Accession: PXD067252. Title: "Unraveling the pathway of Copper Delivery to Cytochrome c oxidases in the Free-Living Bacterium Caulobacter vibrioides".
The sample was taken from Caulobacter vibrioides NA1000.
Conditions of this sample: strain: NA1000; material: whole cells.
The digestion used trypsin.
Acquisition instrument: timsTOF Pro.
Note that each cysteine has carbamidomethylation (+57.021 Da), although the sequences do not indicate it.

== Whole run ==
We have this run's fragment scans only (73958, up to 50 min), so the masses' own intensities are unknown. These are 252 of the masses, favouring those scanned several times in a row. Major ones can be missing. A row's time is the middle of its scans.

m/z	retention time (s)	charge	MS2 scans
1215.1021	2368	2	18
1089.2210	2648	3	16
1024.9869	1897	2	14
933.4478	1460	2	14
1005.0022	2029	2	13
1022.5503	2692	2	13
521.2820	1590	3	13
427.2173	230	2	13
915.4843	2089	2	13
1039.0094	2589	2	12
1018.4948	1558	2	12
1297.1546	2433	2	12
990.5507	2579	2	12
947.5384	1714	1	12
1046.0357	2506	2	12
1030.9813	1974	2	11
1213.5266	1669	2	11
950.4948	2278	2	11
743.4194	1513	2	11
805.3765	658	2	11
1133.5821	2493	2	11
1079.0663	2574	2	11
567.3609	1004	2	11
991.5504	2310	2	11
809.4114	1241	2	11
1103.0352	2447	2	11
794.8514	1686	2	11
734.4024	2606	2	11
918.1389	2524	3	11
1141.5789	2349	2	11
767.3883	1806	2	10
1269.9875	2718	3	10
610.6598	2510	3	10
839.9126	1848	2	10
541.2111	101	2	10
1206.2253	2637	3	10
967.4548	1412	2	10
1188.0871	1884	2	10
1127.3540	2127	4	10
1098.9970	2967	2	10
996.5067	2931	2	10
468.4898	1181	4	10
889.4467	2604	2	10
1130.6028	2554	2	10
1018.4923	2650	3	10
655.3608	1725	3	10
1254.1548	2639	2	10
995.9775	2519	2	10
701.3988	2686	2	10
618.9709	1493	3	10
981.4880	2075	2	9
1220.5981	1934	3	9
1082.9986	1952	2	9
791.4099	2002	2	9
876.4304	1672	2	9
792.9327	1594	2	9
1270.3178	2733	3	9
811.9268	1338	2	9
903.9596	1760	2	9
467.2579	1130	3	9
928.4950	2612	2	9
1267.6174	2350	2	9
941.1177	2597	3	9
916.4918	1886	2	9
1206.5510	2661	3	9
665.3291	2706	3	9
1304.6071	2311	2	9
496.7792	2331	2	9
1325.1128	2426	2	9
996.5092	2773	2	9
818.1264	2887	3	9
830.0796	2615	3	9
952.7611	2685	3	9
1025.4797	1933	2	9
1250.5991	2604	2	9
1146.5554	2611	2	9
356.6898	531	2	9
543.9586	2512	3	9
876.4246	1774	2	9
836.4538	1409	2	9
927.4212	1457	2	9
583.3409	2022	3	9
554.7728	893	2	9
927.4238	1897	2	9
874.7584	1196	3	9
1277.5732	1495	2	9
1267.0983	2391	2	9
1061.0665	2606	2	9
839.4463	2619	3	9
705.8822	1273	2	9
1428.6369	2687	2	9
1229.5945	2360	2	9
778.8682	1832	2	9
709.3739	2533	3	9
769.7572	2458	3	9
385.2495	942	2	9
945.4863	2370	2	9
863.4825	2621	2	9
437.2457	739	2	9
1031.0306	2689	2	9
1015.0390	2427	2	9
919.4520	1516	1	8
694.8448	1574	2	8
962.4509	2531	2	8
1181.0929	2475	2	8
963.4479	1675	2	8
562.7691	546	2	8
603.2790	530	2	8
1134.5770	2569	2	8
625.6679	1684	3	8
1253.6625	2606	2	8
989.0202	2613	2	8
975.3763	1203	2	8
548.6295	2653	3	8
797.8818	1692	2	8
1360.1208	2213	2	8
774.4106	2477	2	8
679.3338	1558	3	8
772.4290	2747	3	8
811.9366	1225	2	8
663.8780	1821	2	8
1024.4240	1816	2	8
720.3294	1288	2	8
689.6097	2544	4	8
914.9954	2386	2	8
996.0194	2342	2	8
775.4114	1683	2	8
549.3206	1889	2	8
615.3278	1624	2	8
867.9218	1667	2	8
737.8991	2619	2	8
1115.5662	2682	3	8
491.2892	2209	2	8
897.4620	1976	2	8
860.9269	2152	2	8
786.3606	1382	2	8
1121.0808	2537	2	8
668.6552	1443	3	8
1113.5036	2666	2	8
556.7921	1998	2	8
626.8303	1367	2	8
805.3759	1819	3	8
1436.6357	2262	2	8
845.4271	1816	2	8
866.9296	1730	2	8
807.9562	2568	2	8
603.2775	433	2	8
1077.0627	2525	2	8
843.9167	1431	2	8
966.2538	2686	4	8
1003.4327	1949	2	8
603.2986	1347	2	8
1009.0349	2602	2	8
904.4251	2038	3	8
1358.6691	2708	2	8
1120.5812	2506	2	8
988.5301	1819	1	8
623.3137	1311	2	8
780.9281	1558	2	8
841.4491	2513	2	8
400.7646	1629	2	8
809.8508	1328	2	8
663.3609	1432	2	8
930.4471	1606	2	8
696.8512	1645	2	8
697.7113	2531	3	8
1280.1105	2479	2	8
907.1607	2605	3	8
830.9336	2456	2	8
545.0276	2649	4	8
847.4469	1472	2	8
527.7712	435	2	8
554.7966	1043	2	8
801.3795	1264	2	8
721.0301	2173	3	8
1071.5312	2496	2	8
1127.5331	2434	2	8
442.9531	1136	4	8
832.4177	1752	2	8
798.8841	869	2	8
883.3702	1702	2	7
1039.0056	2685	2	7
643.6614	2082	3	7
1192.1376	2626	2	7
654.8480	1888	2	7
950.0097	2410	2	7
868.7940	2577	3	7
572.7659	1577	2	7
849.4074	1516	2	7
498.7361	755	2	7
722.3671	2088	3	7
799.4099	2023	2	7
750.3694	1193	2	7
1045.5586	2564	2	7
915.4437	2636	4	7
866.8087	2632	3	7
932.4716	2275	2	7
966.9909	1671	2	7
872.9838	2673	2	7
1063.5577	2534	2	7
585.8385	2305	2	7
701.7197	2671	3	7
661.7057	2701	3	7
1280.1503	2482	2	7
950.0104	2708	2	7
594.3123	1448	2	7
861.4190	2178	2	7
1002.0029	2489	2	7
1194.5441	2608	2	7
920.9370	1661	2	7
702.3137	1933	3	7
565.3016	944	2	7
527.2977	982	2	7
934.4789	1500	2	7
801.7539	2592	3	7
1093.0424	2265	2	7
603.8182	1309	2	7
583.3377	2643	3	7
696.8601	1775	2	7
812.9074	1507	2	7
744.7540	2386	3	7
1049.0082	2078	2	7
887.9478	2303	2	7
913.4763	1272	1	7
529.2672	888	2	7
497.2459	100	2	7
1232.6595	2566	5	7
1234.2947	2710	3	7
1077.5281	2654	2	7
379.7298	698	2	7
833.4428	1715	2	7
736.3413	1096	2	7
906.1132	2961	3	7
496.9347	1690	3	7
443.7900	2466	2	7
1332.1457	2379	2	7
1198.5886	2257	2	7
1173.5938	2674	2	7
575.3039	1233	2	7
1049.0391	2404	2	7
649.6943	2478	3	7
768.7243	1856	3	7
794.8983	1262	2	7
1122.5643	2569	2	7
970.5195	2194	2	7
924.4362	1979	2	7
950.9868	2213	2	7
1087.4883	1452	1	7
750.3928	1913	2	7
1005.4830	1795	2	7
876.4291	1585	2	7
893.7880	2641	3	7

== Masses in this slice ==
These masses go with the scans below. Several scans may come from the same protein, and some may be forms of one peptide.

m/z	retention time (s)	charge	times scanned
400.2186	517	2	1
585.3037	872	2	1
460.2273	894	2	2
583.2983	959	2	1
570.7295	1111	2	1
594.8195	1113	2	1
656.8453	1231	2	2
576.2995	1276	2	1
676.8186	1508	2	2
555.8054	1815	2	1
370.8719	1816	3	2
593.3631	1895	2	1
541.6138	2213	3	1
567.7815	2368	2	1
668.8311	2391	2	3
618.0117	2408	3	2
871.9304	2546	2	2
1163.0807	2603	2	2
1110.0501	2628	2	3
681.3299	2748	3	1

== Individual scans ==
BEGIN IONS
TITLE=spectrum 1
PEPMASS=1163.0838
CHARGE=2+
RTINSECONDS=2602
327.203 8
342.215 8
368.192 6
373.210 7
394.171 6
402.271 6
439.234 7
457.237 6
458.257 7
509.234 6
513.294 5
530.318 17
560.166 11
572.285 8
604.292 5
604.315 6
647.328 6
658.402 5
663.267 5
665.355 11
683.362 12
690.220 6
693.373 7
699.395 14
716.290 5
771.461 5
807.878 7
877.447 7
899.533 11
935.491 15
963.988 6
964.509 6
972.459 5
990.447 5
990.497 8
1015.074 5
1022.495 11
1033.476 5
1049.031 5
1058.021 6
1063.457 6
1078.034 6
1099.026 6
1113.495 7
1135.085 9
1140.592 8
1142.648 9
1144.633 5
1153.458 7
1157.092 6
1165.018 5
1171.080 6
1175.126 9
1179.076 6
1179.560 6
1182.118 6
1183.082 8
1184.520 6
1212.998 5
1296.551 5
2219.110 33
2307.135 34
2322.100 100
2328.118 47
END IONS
Possible peptides:
#1 ALSNAFNMM(ox)TSELQLQQAALK - 55%
#2 ALSNAFNM(ox)MTSELQLQQAALK - 30%
Fragment matches (top candidate): 368.192 is b4-H2O+, 402.271 is y4+, 439.234 is b5-H2O+, 457.237 is b5+, 513.294 is y5-NH3+, 604.315 is b6+, 771.461 is y7+, 899.533 is y8+, 1033.476 is b10-CH4SO+, 1184.520 is b11+

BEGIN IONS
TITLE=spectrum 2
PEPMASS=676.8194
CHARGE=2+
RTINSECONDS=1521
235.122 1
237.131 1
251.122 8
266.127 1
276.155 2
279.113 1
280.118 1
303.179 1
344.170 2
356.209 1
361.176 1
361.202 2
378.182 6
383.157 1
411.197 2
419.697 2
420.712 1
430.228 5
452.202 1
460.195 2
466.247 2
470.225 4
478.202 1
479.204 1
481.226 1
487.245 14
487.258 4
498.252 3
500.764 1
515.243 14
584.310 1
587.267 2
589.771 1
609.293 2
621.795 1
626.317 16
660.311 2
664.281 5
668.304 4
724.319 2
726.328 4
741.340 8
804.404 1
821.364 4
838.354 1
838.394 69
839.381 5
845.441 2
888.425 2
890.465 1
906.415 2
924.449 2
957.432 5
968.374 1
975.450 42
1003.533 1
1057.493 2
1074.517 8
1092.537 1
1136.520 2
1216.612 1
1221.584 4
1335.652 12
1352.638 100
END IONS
Possible peptides:
#1 MFVHPDQHWR - 99%
Fragment matches: 251.122 is a2+, 279.113 is b2+, 344.170 is y2-NH3+, 361.202 is y2+, 378.182 is b3+, 419.697 is y6++, 452.202 is internal QHW, 478.202 is internal HPDQ, 481.226 is y3-NH3+, 487.245 is a4+, 498.252 is y3+, 515.243 is b4+, 589.771 is b9++, 609.293 is y4-NH3+, 626.317 is y4+, 664.281 is internal PDQHW, 668.304 is prec-NH3++, 724.319 is y5-NH3+, 741.340 is y5+, 821.364 is y6-NH3+, 838.354 is b7-NH3+, 838.394 is y6+, 957.432 is y7-H2O+, 975.450 is y7+, 1057.493 is y8-NH3+, 1074.517 is y8+, 1221.584 is y9+

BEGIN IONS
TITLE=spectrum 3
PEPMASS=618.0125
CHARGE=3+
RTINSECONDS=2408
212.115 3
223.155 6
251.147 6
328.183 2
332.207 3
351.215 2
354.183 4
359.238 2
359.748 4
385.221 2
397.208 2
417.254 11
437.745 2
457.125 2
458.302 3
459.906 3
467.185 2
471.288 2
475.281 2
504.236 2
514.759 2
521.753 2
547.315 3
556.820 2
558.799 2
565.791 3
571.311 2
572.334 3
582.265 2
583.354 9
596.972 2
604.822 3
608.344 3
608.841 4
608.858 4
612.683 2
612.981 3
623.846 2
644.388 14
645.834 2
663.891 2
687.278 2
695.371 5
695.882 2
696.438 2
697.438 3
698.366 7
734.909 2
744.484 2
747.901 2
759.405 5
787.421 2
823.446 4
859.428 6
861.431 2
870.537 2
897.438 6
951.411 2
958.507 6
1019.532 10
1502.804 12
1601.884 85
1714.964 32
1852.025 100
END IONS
Possible peptides:
#1 HIVLVRDPYDWVLAR - 99%
Fragment matches: 223.155 is a2+, 251.147 is b2+, 332.207 is b3-H2O+, 359.238 is y3+, 417.254 is b7++, 458.302 is y4+, 547.315 is b9++, 604.822 is b10++, 644.388 is y5+, 645.834 is y10++, 695.371 is y11++, 759.405 is y6+, 1019.532 is y8+, 1502.804 is y12+, 1601.884 is y13+, 1714.964 is y14+, 1852.025 is prec+

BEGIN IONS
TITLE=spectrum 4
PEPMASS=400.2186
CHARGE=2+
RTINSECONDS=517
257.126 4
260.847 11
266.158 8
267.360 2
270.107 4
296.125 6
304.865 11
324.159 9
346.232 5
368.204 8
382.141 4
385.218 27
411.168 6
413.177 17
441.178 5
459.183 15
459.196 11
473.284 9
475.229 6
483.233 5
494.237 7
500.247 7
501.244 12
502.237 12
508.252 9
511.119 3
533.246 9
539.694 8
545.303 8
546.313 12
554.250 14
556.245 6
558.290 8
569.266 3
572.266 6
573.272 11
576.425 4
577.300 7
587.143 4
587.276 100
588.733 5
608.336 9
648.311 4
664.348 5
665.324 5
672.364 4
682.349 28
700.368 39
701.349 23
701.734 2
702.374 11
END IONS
Possible peptides:
#1 VLSDTHK - 95%
Fragment matches: 385.218 is y3+, 500.247 is y4+, 569.266 is y5-H2O+, 587.276 is y5+, 682.349 is y6-H2O+, 700.368 is y6+

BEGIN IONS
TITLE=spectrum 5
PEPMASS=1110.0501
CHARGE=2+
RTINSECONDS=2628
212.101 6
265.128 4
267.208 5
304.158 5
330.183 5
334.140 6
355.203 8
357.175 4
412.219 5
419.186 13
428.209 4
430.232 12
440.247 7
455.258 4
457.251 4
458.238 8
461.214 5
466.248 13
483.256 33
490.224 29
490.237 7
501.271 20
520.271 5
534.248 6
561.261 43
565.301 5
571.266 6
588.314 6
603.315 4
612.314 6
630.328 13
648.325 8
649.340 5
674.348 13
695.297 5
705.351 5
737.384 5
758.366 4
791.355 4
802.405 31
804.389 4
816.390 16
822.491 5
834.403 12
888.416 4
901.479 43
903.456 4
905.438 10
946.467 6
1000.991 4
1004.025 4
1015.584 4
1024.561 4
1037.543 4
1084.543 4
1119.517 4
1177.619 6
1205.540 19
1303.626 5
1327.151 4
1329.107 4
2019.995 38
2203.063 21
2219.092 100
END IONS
Possible peptides:
#1 TVQTAFGEADNALVQLAADER - 99%
Fragment matches: 304.158 is y2+, 334.140 is internal FGE, 412.219 is b4-H2O+, 419.186 is y3+, 430.232 is b4+, 483.256 is b5-H2O+, 490.224 is y4+, 501.271 is b5+, 561.261 is y5+, 630.328 is b6-H2O+, 648.325 is b6+, 674.348 is y6+, 705.351 is b7+, 802.405 is y7+, 816.390 is b8-H2O+, 834.403 is b8+, 888.416 is b9-NH3+, 901.479 is y8+, 905.438 is b9+, 1000.991 is y19-H2O++, 1205.540 is b12+, 2219.092 is prec+

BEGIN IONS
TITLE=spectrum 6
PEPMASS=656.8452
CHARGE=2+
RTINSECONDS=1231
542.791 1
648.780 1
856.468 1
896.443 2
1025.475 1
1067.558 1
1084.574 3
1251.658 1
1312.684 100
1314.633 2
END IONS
Possible peptides:
#1 VEVERGPEEIR - 90%
Fragment matches: 542.791 is y9++, 856.468 is y7+, 896.443 is b8+, 1025.475 is b9+, 1067.558 is y9-NH3+, 1084.574 is y9+, 1312.684 is prec+

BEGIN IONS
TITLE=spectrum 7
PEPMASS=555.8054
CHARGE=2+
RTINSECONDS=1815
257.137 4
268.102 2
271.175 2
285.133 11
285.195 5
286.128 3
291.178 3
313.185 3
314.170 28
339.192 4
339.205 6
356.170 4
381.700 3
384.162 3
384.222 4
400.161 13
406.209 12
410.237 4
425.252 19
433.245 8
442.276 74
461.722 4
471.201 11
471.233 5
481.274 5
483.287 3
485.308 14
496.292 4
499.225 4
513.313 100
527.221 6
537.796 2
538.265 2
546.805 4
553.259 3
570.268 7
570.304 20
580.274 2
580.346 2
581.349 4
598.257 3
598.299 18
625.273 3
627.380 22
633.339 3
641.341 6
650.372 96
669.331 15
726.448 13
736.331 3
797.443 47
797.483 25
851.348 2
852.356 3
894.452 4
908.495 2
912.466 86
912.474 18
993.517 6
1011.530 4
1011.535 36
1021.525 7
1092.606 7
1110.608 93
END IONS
Possible peptides:
#1 VVDFHAPGLR - 99%
Fragment matches: 257.137 is internal FH-CO, 271.175 is y2-NH3+, 285.133 is internal FH, 314.170 is b3+, 339.205 is internal APGL, 356.170 is internal FHA, 400.161 is internal DFH, 425.252 is y4-NH3+, 442.276 is y4+, 471.201 is internal DFHA, 496.292 is y5-NH3+, 499.225 is internal VDFH, 513.313 is y5+, 546.805 is prec-H2O++, 570.304 is a5+, 598.299 is b5+, 633.339 is y6-NH3+, 641.341 is a6+, 650.372 is y6+, 669.331 is b6+, 797.443 is y7+, 894.452 is y8-H2O+, 912.466 is y8+, 993.517 is y9-H2O+, 1011.535 is y9+, 1110.608 is prec+

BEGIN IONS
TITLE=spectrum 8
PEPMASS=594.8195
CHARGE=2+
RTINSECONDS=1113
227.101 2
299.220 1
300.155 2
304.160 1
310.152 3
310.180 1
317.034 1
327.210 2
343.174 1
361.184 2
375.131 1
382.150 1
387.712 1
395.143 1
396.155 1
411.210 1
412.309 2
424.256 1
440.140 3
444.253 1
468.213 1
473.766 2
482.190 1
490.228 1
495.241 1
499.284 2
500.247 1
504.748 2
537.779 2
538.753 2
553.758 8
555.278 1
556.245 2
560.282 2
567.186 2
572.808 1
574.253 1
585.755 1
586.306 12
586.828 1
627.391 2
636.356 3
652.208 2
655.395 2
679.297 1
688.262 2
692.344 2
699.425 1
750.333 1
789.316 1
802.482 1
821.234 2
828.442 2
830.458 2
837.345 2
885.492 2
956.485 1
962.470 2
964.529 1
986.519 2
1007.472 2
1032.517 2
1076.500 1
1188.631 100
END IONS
Possible peptides:
#1 RGLIATSEGER - 90%
Fragment matches: 299.220 is a3+, 304.160 is y2+, 327.210 is b3+, 343.174 is y3-H2O+, 361.184 is y3+, 490.228 is y4+, 586.306 is prec-NH3++, 699.425 is b7+, 828.442 is b8+, 885.492 is b9+, 1032.517 is y10+, 1188.631 is prec+

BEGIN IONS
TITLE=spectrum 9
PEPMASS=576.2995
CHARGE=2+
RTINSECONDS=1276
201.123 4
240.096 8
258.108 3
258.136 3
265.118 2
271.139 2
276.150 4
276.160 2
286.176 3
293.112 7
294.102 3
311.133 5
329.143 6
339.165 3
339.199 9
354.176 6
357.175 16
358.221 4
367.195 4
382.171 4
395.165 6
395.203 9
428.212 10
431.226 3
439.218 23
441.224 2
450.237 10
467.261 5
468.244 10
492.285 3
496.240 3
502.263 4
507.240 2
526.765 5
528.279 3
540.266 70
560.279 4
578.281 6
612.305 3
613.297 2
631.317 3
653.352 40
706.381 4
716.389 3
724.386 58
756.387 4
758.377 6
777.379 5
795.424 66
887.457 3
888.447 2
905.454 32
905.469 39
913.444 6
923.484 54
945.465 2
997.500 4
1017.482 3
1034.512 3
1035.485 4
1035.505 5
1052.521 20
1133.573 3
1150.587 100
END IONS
Possible peptides:
#1 VEQAAITYEK - 99%
Fragment matches: 201.123 is a2+, 240.096 is internal EQ-H2O, 258.108 is internal EQ, 265.118 is internal TY, 271.139 is internal QAA, 276.160 is y2+, 286.176 is internal AIT, 293.112 is internal YE, 311.133 is internal EQA-H2O, 329.143 is internal EQA, 339.165 is b3-H2O+, 357.175 is b3+, 428.212 is b4+, 439.218 is y3+, 526.765 is y9++, 540.266 is y4+, 653.352 is y5+, 706.381 is y6-H2O+, 724.386 is y6+, 795.424 is y7+, 905.469 is y8-H2O+, 923.484 is y8+, 1034.512 is y9-H2O+, 1035.505 is y9-NH3+, 1052.521 is y9+

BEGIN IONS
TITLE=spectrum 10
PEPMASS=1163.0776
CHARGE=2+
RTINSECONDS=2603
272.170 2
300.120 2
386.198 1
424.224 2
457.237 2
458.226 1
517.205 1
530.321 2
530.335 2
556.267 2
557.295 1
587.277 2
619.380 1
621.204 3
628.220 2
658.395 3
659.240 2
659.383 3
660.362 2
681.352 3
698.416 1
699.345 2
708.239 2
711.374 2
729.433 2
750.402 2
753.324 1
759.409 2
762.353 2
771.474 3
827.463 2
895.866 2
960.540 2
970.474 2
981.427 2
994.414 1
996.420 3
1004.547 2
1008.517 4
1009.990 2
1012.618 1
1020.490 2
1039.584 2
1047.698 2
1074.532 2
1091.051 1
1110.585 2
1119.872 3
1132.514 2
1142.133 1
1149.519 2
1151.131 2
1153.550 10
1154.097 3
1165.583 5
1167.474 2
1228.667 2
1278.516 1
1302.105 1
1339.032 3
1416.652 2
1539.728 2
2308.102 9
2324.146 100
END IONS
Possible peptides:
#1 ALSNAFNM(ox)MTSELQLQQAALK - 45%
#2 ALSNAFNMM(ox)TSELQLQQAALK - 40%
Fragment matches (top candidate): 386.198 is b4+, 457.237 is b5+, 530.335 is y5+, 587.277 is b6-NH3+, 658.395 is y6+, 771.474 is y7+, 970.474 is y17++, 996.420 is b9+, 1012.618 is y9+, 1154.097 is prec-H2O++, 1167.474 is b11-NH3+, 1228.667 is y11+

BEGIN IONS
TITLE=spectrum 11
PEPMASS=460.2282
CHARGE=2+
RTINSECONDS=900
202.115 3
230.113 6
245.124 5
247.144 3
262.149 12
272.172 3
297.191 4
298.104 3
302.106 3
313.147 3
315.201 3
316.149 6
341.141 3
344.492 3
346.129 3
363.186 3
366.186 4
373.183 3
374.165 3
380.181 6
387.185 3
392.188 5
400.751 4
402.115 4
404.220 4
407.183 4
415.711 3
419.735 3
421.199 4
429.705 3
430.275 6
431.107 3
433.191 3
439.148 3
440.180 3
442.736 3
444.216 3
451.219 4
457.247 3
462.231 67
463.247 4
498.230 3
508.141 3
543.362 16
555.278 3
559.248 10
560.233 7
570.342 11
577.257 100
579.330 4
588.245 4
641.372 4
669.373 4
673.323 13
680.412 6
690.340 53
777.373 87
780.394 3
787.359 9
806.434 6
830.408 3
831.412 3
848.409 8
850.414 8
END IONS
Possible peptides:
#1 AASLDAESR - 99%
Fragment matches: 230.113 is b3+, 245.124 is y2-NH3+, 262.149 is y2+, 316.149 is internal SLD, 373.183 is y3-H2O+, 374.165 is y3-NH3+, 380.181 is y7-H2O++, 387.185 is internal ASLD, 444.216 is y4-H2O+, 451.219 is prec-H2O++, 462.231 is y4+, 559.248 is y5-H2O+, 560.233 is y5-NH3+, 577.257 is y5+, 690.340 is y6+, 777.373 is y7+, 848.409 is y8+

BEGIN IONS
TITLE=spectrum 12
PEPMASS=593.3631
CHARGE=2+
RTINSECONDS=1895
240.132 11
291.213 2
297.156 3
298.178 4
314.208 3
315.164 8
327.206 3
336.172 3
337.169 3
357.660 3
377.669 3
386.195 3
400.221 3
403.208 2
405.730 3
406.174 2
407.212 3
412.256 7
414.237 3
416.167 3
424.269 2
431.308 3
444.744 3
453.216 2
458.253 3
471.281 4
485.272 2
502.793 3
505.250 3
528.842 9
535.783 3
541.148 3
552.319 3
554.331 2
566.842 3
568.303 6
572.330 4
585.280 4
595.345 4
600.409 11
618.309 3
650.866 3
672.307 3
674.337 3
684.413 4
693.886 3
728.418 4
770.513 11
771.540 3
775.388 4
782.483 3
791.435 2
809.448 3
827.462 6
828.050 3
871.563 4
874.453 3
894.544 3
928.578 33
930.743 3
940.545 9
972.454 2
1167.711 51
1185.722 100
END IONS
Possible peptides:
#1 EKGTGLGLAIVK - 99%
Fragment matches: 240.132 is b2-H2O+, 297.156 is b3-H2O+, 315.164 is b3+, 414.237 is b9++, 528.842 is y11++, 568.303 is b6-H2O+, 600.409 is y6+, 770.513 is y8+, 809.448 is b9-H2O+, 827.462 is b9+, 871.563 is y9+, 928.578 is y10+, 940.545 is b10+, 1185.722 is prec+

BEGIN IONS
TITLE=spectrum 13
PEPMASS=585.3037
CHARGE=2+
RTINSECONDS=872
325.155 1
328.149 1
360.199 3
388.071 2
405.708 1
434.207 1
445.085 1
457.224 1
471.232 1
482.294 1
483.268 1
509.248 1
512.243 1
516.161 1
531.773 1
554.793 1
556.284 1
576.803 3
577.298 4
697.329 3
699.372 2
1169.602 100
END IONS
Possible peptides:
#1 RANEPELQGR - 90%
Fragment matches: 360.199 is y3+, 405.708 is b7++, 471.232 is b4+, 697.329 is b6+, 699.372 is y6+, 1169.602 is prec+

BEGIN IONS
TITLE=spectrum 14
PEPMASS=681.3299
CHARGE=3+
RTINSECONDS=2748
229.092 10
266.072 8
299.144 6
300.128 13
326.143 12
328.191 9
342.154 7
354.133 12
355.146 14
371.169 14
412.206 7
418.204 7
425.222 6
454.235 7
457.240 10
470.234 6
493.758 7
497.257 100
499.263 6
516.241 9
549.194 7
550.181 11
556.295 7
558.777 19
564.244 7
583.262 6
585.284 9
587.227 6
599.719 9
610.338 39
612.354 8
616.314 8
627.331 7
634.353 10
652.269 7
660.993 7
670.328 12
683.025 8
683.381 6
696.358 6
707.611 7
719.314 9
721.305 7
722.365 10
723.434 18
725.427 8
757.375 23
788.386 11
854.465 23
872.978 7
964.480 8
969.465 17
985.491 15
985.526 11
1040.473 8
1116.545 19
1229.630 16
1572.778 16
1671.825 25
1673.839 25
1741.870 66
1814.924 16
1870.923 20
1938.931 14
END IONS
Possible peptides:
#1 NGGAAVEDVIMMMILGAHGR - 90%
Fragment matches: 229.092 is b3+, 300.128 is b4+, 371.169 is b5+, 470.234 is b6+, 497.257 is y5+, 558.777 is y10++, 610.338 is y6+, 722.365 is y13++, 723.434 is y7+, 854.465 is y8+, 964.480 is y19++, 985.491 is y9+, 1040.473 is b11-NH3+, 1116.545 is y10+, 1229.630 is y11+, 1572.778 is y14+, 1671.825 is y15+, 1870.923 is y18+

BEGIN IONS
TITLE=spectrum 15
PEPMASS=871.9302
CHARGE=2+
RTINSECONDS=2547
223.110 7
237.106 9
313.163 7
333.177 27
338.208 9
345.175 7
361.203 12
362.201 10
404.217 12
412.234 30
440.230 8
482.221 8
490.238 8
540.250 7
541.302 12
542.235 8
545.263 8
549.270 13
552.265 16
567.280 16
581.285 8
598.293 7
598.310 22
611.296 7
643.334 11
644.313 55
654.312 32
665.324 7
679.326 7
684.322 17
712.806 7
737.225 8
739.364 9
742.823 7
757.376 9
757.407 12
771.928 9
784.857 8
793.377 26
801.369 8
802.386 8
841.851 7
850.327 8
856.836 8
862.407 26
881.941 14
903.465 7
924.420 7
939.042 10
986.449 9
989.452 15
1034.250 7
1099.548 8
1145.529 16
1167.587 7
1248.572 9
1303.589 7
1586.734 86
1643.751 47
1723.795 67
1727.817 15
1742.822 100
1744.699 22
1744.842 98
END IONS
Possible peptides:
#1 QLLADCGLDLPADWR - 90%
Fragment matches: 338.208 is b3-NH3+, 361.203 is y2+, 541.302 is b5+, 644.313 is y5+, 757.407 is y6+, 986.449 is b9+, 1099.548 is b10+

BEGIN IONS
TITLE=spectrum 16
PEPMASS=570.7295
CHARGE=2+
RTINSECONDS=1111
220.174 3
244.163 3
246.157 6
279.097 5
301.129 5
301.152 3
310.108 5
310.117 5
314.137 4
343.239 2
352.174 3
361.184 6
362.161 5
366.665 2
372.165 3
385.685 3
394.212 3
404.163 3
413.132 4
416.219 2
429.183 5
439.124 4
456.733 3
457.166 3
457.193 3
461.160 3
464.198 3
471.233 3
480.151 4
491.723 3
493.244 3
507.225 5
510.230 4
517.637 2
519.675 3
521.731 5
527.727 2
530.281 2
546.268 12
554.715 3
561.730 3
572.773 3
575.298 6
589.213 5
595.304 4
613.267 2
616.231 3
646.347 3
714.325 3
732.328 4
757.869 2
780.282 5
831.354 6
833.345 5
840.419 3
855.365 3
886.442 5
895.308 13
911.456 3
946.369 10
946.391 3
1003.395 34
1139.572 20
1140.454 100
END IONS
Possible peptides:
#1 HGDFCYDAR - 99%
Fragment matches: 246.157 is y2+, 310.117 is b3+, 361.184 is y3+, 507.225 is y4-NH3+, 561.730 is prec-H2O++, 780.282 is b6+, 831.354 is y6+, 895.308 is b7+, 946.369 is y7+, 1003.395 is y8+, 1140.454 is prec+

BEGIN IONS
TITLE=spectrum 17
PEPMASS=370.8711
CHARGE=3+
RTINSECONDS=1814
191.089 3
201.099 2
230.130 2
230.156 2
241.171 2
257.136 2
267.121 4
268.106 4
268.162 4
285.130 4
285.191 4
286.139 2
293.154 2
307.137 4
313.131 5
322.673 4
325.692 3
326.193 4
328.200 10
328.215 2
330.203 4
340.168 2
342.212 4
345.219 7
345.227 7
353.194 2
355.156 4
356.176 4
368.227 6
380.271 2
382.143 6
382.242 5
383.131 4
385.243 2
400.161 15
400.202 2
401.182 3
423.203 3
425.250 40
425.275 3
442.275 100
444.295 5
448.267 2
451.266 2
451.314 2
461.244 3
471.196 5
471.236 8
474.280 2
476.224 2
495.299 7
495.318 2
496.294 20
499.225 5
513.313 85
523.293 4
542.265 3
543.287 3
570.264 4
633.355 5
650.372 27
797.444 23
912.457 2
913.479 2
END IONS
Same neutral mass as scan 7, in a different charge state and at about the same time. Shared peaks include scan 7's y4+, y5+, y6+, y7+ and y8+.
Possible peptides:
#1 VVDFHAPGLR - 99%
Fragment matches: 325.692 is y6++, 328.200 is y3-NH3+, 345.227 is y3+, 400.161 is internal DFH, 425.250 is y4-NH3+, 442.275 is y4+, 461.244 is b4+, 471.196 is internal DFHA, 496.294 is y5-NH3+, 513.313 is y5+, 633.355 is y6-NH3+, 650.372 is y6+, 797.444 is y7+, 912.457 is y8+

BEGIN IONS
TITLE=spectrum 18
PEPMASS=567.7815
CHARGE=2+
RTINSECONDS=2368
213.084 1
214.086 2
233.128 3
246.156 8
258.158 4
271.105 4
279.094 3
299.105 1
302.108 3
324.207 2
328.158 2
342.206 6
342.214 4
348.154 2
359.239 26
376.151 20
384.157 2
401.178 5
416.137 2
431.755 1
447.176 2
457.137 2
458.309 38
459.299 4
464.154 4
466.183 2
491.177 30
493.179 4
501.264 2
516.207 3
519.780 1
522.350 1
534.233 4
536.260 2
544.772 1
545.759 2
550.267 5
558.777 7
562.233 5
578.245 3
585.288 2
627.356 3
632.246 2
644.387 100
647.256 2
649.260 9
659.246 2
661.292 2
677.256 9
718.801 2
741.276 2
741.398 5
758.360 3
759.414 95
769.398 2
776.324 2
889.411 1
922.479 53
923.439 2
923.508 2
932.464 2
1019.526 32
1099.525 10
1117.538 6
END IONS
Compared with scan 3, the neutral mass is about 717.47 Da lighter. The peaks in common include scan 3's y3+, y4+, y5+, y6+ and y8+.
Possible peptides:
#1 DPYDWVLAR - 99%
Fragment matches: 213.084 is b2+, 246.156 is y2+, 342.214 is y3-NH3+, 348.154 is a3+, 359.239 is y3+, 376.151 is b3+, 401.178 is internal DWV, 458.309 is y4+, 491.177 is b4+, 501.264 is y8-H2O++, 558.777 is prec-H2O++, 562.233 is internal PYDW, 627.356 is y5-NH3+, 644.387 is y5+, 649.260 is a5+, 659.246 is b5-H2O+, 661.292 is internal PYDWV, 677.256 is b5+, 741.398 is y6-H2O+, 759.414 is y6+, 776.324 is b6+, 889.411 is b7+, 922.479 is y7+, 1019.526 is y8+

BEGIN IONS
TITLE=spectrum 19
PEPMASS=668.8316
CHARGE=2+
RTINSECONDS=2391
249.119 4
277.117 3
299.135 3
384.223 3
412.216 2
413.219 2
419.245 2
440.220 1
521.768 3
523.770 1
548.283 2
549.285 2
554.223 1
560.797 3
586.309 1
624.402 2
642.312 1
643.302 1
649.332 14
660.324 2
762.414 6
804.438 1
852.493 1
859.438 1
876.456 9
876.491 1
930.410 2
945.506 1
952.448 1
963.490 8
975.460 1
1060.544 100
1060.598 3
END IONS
Possible peptides:
#1 FEPSNLTEMLR - 99%
Fragment matches: 249.119 is a2+, 277.117 is b2+, 299.135 is internal PSN, 412.216 is internal PSNL, 419.245 is y3+, 521.768 is y9-H2O++, 548.283 is y4+, 642.312 is internal PSNLTE, 649.332 is y5+, 660.324 is prec-NH3++, 762.414 is y6+, 859.438 is y7-NH3+, 876.456 is y7+, 963.490 is y8+, 1060.544 is y9+

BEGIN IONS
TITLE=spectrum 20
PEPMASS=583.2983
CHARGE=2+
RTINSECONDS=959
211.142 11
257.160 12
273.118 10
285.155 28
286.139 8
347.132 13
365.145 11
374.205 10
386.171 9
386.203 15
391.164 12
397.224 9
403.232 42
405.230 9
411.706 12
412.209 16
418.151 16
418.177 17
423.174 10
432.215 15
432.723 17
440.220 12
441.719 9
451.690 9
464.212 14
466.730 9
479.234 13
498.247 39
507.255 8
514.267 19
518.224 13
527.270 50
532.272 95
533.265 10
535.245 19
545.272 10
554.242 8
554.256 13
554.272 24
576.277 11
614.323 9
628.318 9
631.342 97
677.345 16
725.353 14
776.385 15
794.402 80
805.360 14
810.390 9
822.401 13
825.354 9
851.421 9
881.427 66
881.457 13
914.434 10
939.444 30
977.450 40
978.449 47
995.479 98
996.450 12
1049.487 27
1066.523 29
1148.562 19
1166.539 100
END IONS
Possible peptides:
#1 VANSYVEQQK - 99%
Fragment matches: 257.160 is a3+, 273.118 is internal ANS, 285.155 is b3+, 347.132 is internal NSY-H2O, 365.145 is internal NSY, 386.203 is y3-NH3+, 403.232 is y3+, 432.215 is y7-H2O++, 464.212 is internal NSYV, 498.247 is y8++, 507.255 is a5+, 514.267 is y4-H2O+, 518.224 is b5-NH3+, 532.272 is y4+, 535.245 is b5+, 614.323 is y5-NH3+, 631.342 is y5+, 776.385 is y6-H2O+, 794.402 is y6+, 881.427 is y7+, 977.450 is y8-H2O+, 978.449 is y8-NH3+, 995.479 is y8+, 1049.487 is y9-NH3+, 1066.523 is y9+

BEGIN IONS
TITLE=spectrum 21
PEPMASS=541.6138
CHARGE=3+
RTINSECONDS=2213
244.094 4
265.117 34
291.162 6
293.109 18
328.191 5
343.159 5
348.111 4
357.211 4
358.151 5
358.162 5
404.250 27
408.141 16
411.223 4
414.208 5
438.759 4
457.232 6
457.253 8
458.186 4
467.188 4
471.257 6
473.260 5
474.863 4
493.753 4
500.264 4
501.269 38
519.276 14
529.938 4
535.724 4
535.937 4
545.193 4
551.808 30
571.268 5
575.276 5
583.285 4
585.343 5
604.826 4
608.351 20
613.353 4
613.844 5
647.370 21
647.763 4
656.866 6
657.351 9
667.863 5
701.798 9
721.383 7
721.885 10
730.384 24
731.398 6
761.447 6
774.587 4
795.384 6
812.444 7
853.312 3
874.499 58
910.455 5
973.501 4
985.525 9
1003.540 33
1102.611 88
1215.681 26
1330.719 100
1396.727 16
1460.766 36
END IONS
Possible peptides:
#1 YEDIVENLKDLGSK - 99%
Fragment matches: 244.094 is internal EN, 265.117 is a2+, 291.162 is y3+, 293.109 is b2+, 343.159 is internal VEN, 357.211 is internal LKD, 358.162 is internal EDI, 404.250 is y4+, 408.141 is b3+, 457.232 is internal EDIV, 471.257 is internal NLKD, 493.753 is y9-NH3++, 501.269 is y5-H2O+, 519.276 is y5+, 535.937 is prec-NH3+++, 551.808 is y10++, 608.351 is y11++, 647.370 is y6+, 656.866 is y12-H2O++, 657.351 is y12-NH3++, 721.383 is y13-H2O++, 721.885 is y13-H2O++ isotope, 730.384 is y13++, 874.499 is y8+, 985.525 is y9-H2O+, 1003.540 is y9+, 1102.611 is y10+, 1215.681 is y11+, 1330.719 is y12+

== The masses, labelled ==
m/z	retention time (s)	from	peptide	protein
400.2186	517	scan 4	VLSDTHK	Sulfotransferase family protein (A0A0H3C5R1)
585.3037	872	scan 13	RANEPELQGR	ntrY
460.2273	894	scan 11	AASLDAESR	ntrY
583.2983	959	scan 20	VANSYVEQQK	ntrY
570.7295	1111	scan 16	HGDFCYDAR	cutC
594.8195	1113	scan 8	RGLIATSEGER	Outer membrane protein oprM (A0A0H3CB93)
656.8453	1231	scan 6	VEVERGPEEIR	ntrY
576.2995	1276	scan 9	VEQAAITYEK	Outer membrane protein oprM (A0A0H3CB93)
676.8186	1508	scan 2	MFVHPDQHWR	Sulfotransferase family protein (A0A0H3C5R1)
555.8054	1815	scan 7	VVDFHAPGLR	Sulfotransferase family protein (A0A0H3C5R1)
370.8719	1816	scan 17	VVDFHAPGLR	Sulfotransferase family protein (A0A0H3C5R1)
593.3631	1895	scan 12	EKGTGLGLAIVK	ntrY
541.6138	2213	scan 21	YEDIVENLKDLGSK	Sulfotransferase family protein (A0A0H3C5R1)
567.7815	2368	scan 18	DPYDWVLAR	Sulfotransferase family protein (A0A0H3C5R1)
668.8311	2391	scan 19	FEPSNLTEMLR	ntrY
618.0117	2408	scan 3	HIVLVRDPYDWVLAR	Sulfotransferase family protein (A0A0H3C5R1)
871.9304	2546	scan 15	QLLADCGLDLPADWR	Sulfotransferase family protein (A0A0H3C5R1)
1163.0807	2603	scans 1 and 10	ALSNAFNMM(ox)TSELQLQQAALK (site uncertain)	ntrY
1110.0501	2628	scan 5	TVQTAFGEADNALVQLAADER	Outer membrane protein oprM (A0A0H3CB93)
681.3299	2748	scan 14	NGGAAVEDVIMMMILGAHGR	Sulfotransferase family protein (A0A0H3C5R1)

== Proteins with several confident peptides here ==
- Scans 1, 6, 10, 11, 12, 13, 19 and 20: 7 peptides of histidine kinase (ntrY, A0A0H3C8W0). These scans cover residues 152-161, 354-394, 579-589, 642-651 and 691-702 of its 747 residues.
- Scans 2, 3, 4, 7, 14, 15, 17, 18 and 21: 8 peptides of Sulfotransferase family protein (CCNA_01156, A0A0H3C5R1). These scans cover residues 47-56, 99-113, 131-150, 175-188, 196-210, 238-244 and 246-255 of its 261 residues.
- Scans 5, 8 and 9: 3 peptides of Outer membrane protein oprM (CCNA_03299, A0A0H3CB93). These scans cover residues 233-243 and 392-422 of its 503 residues.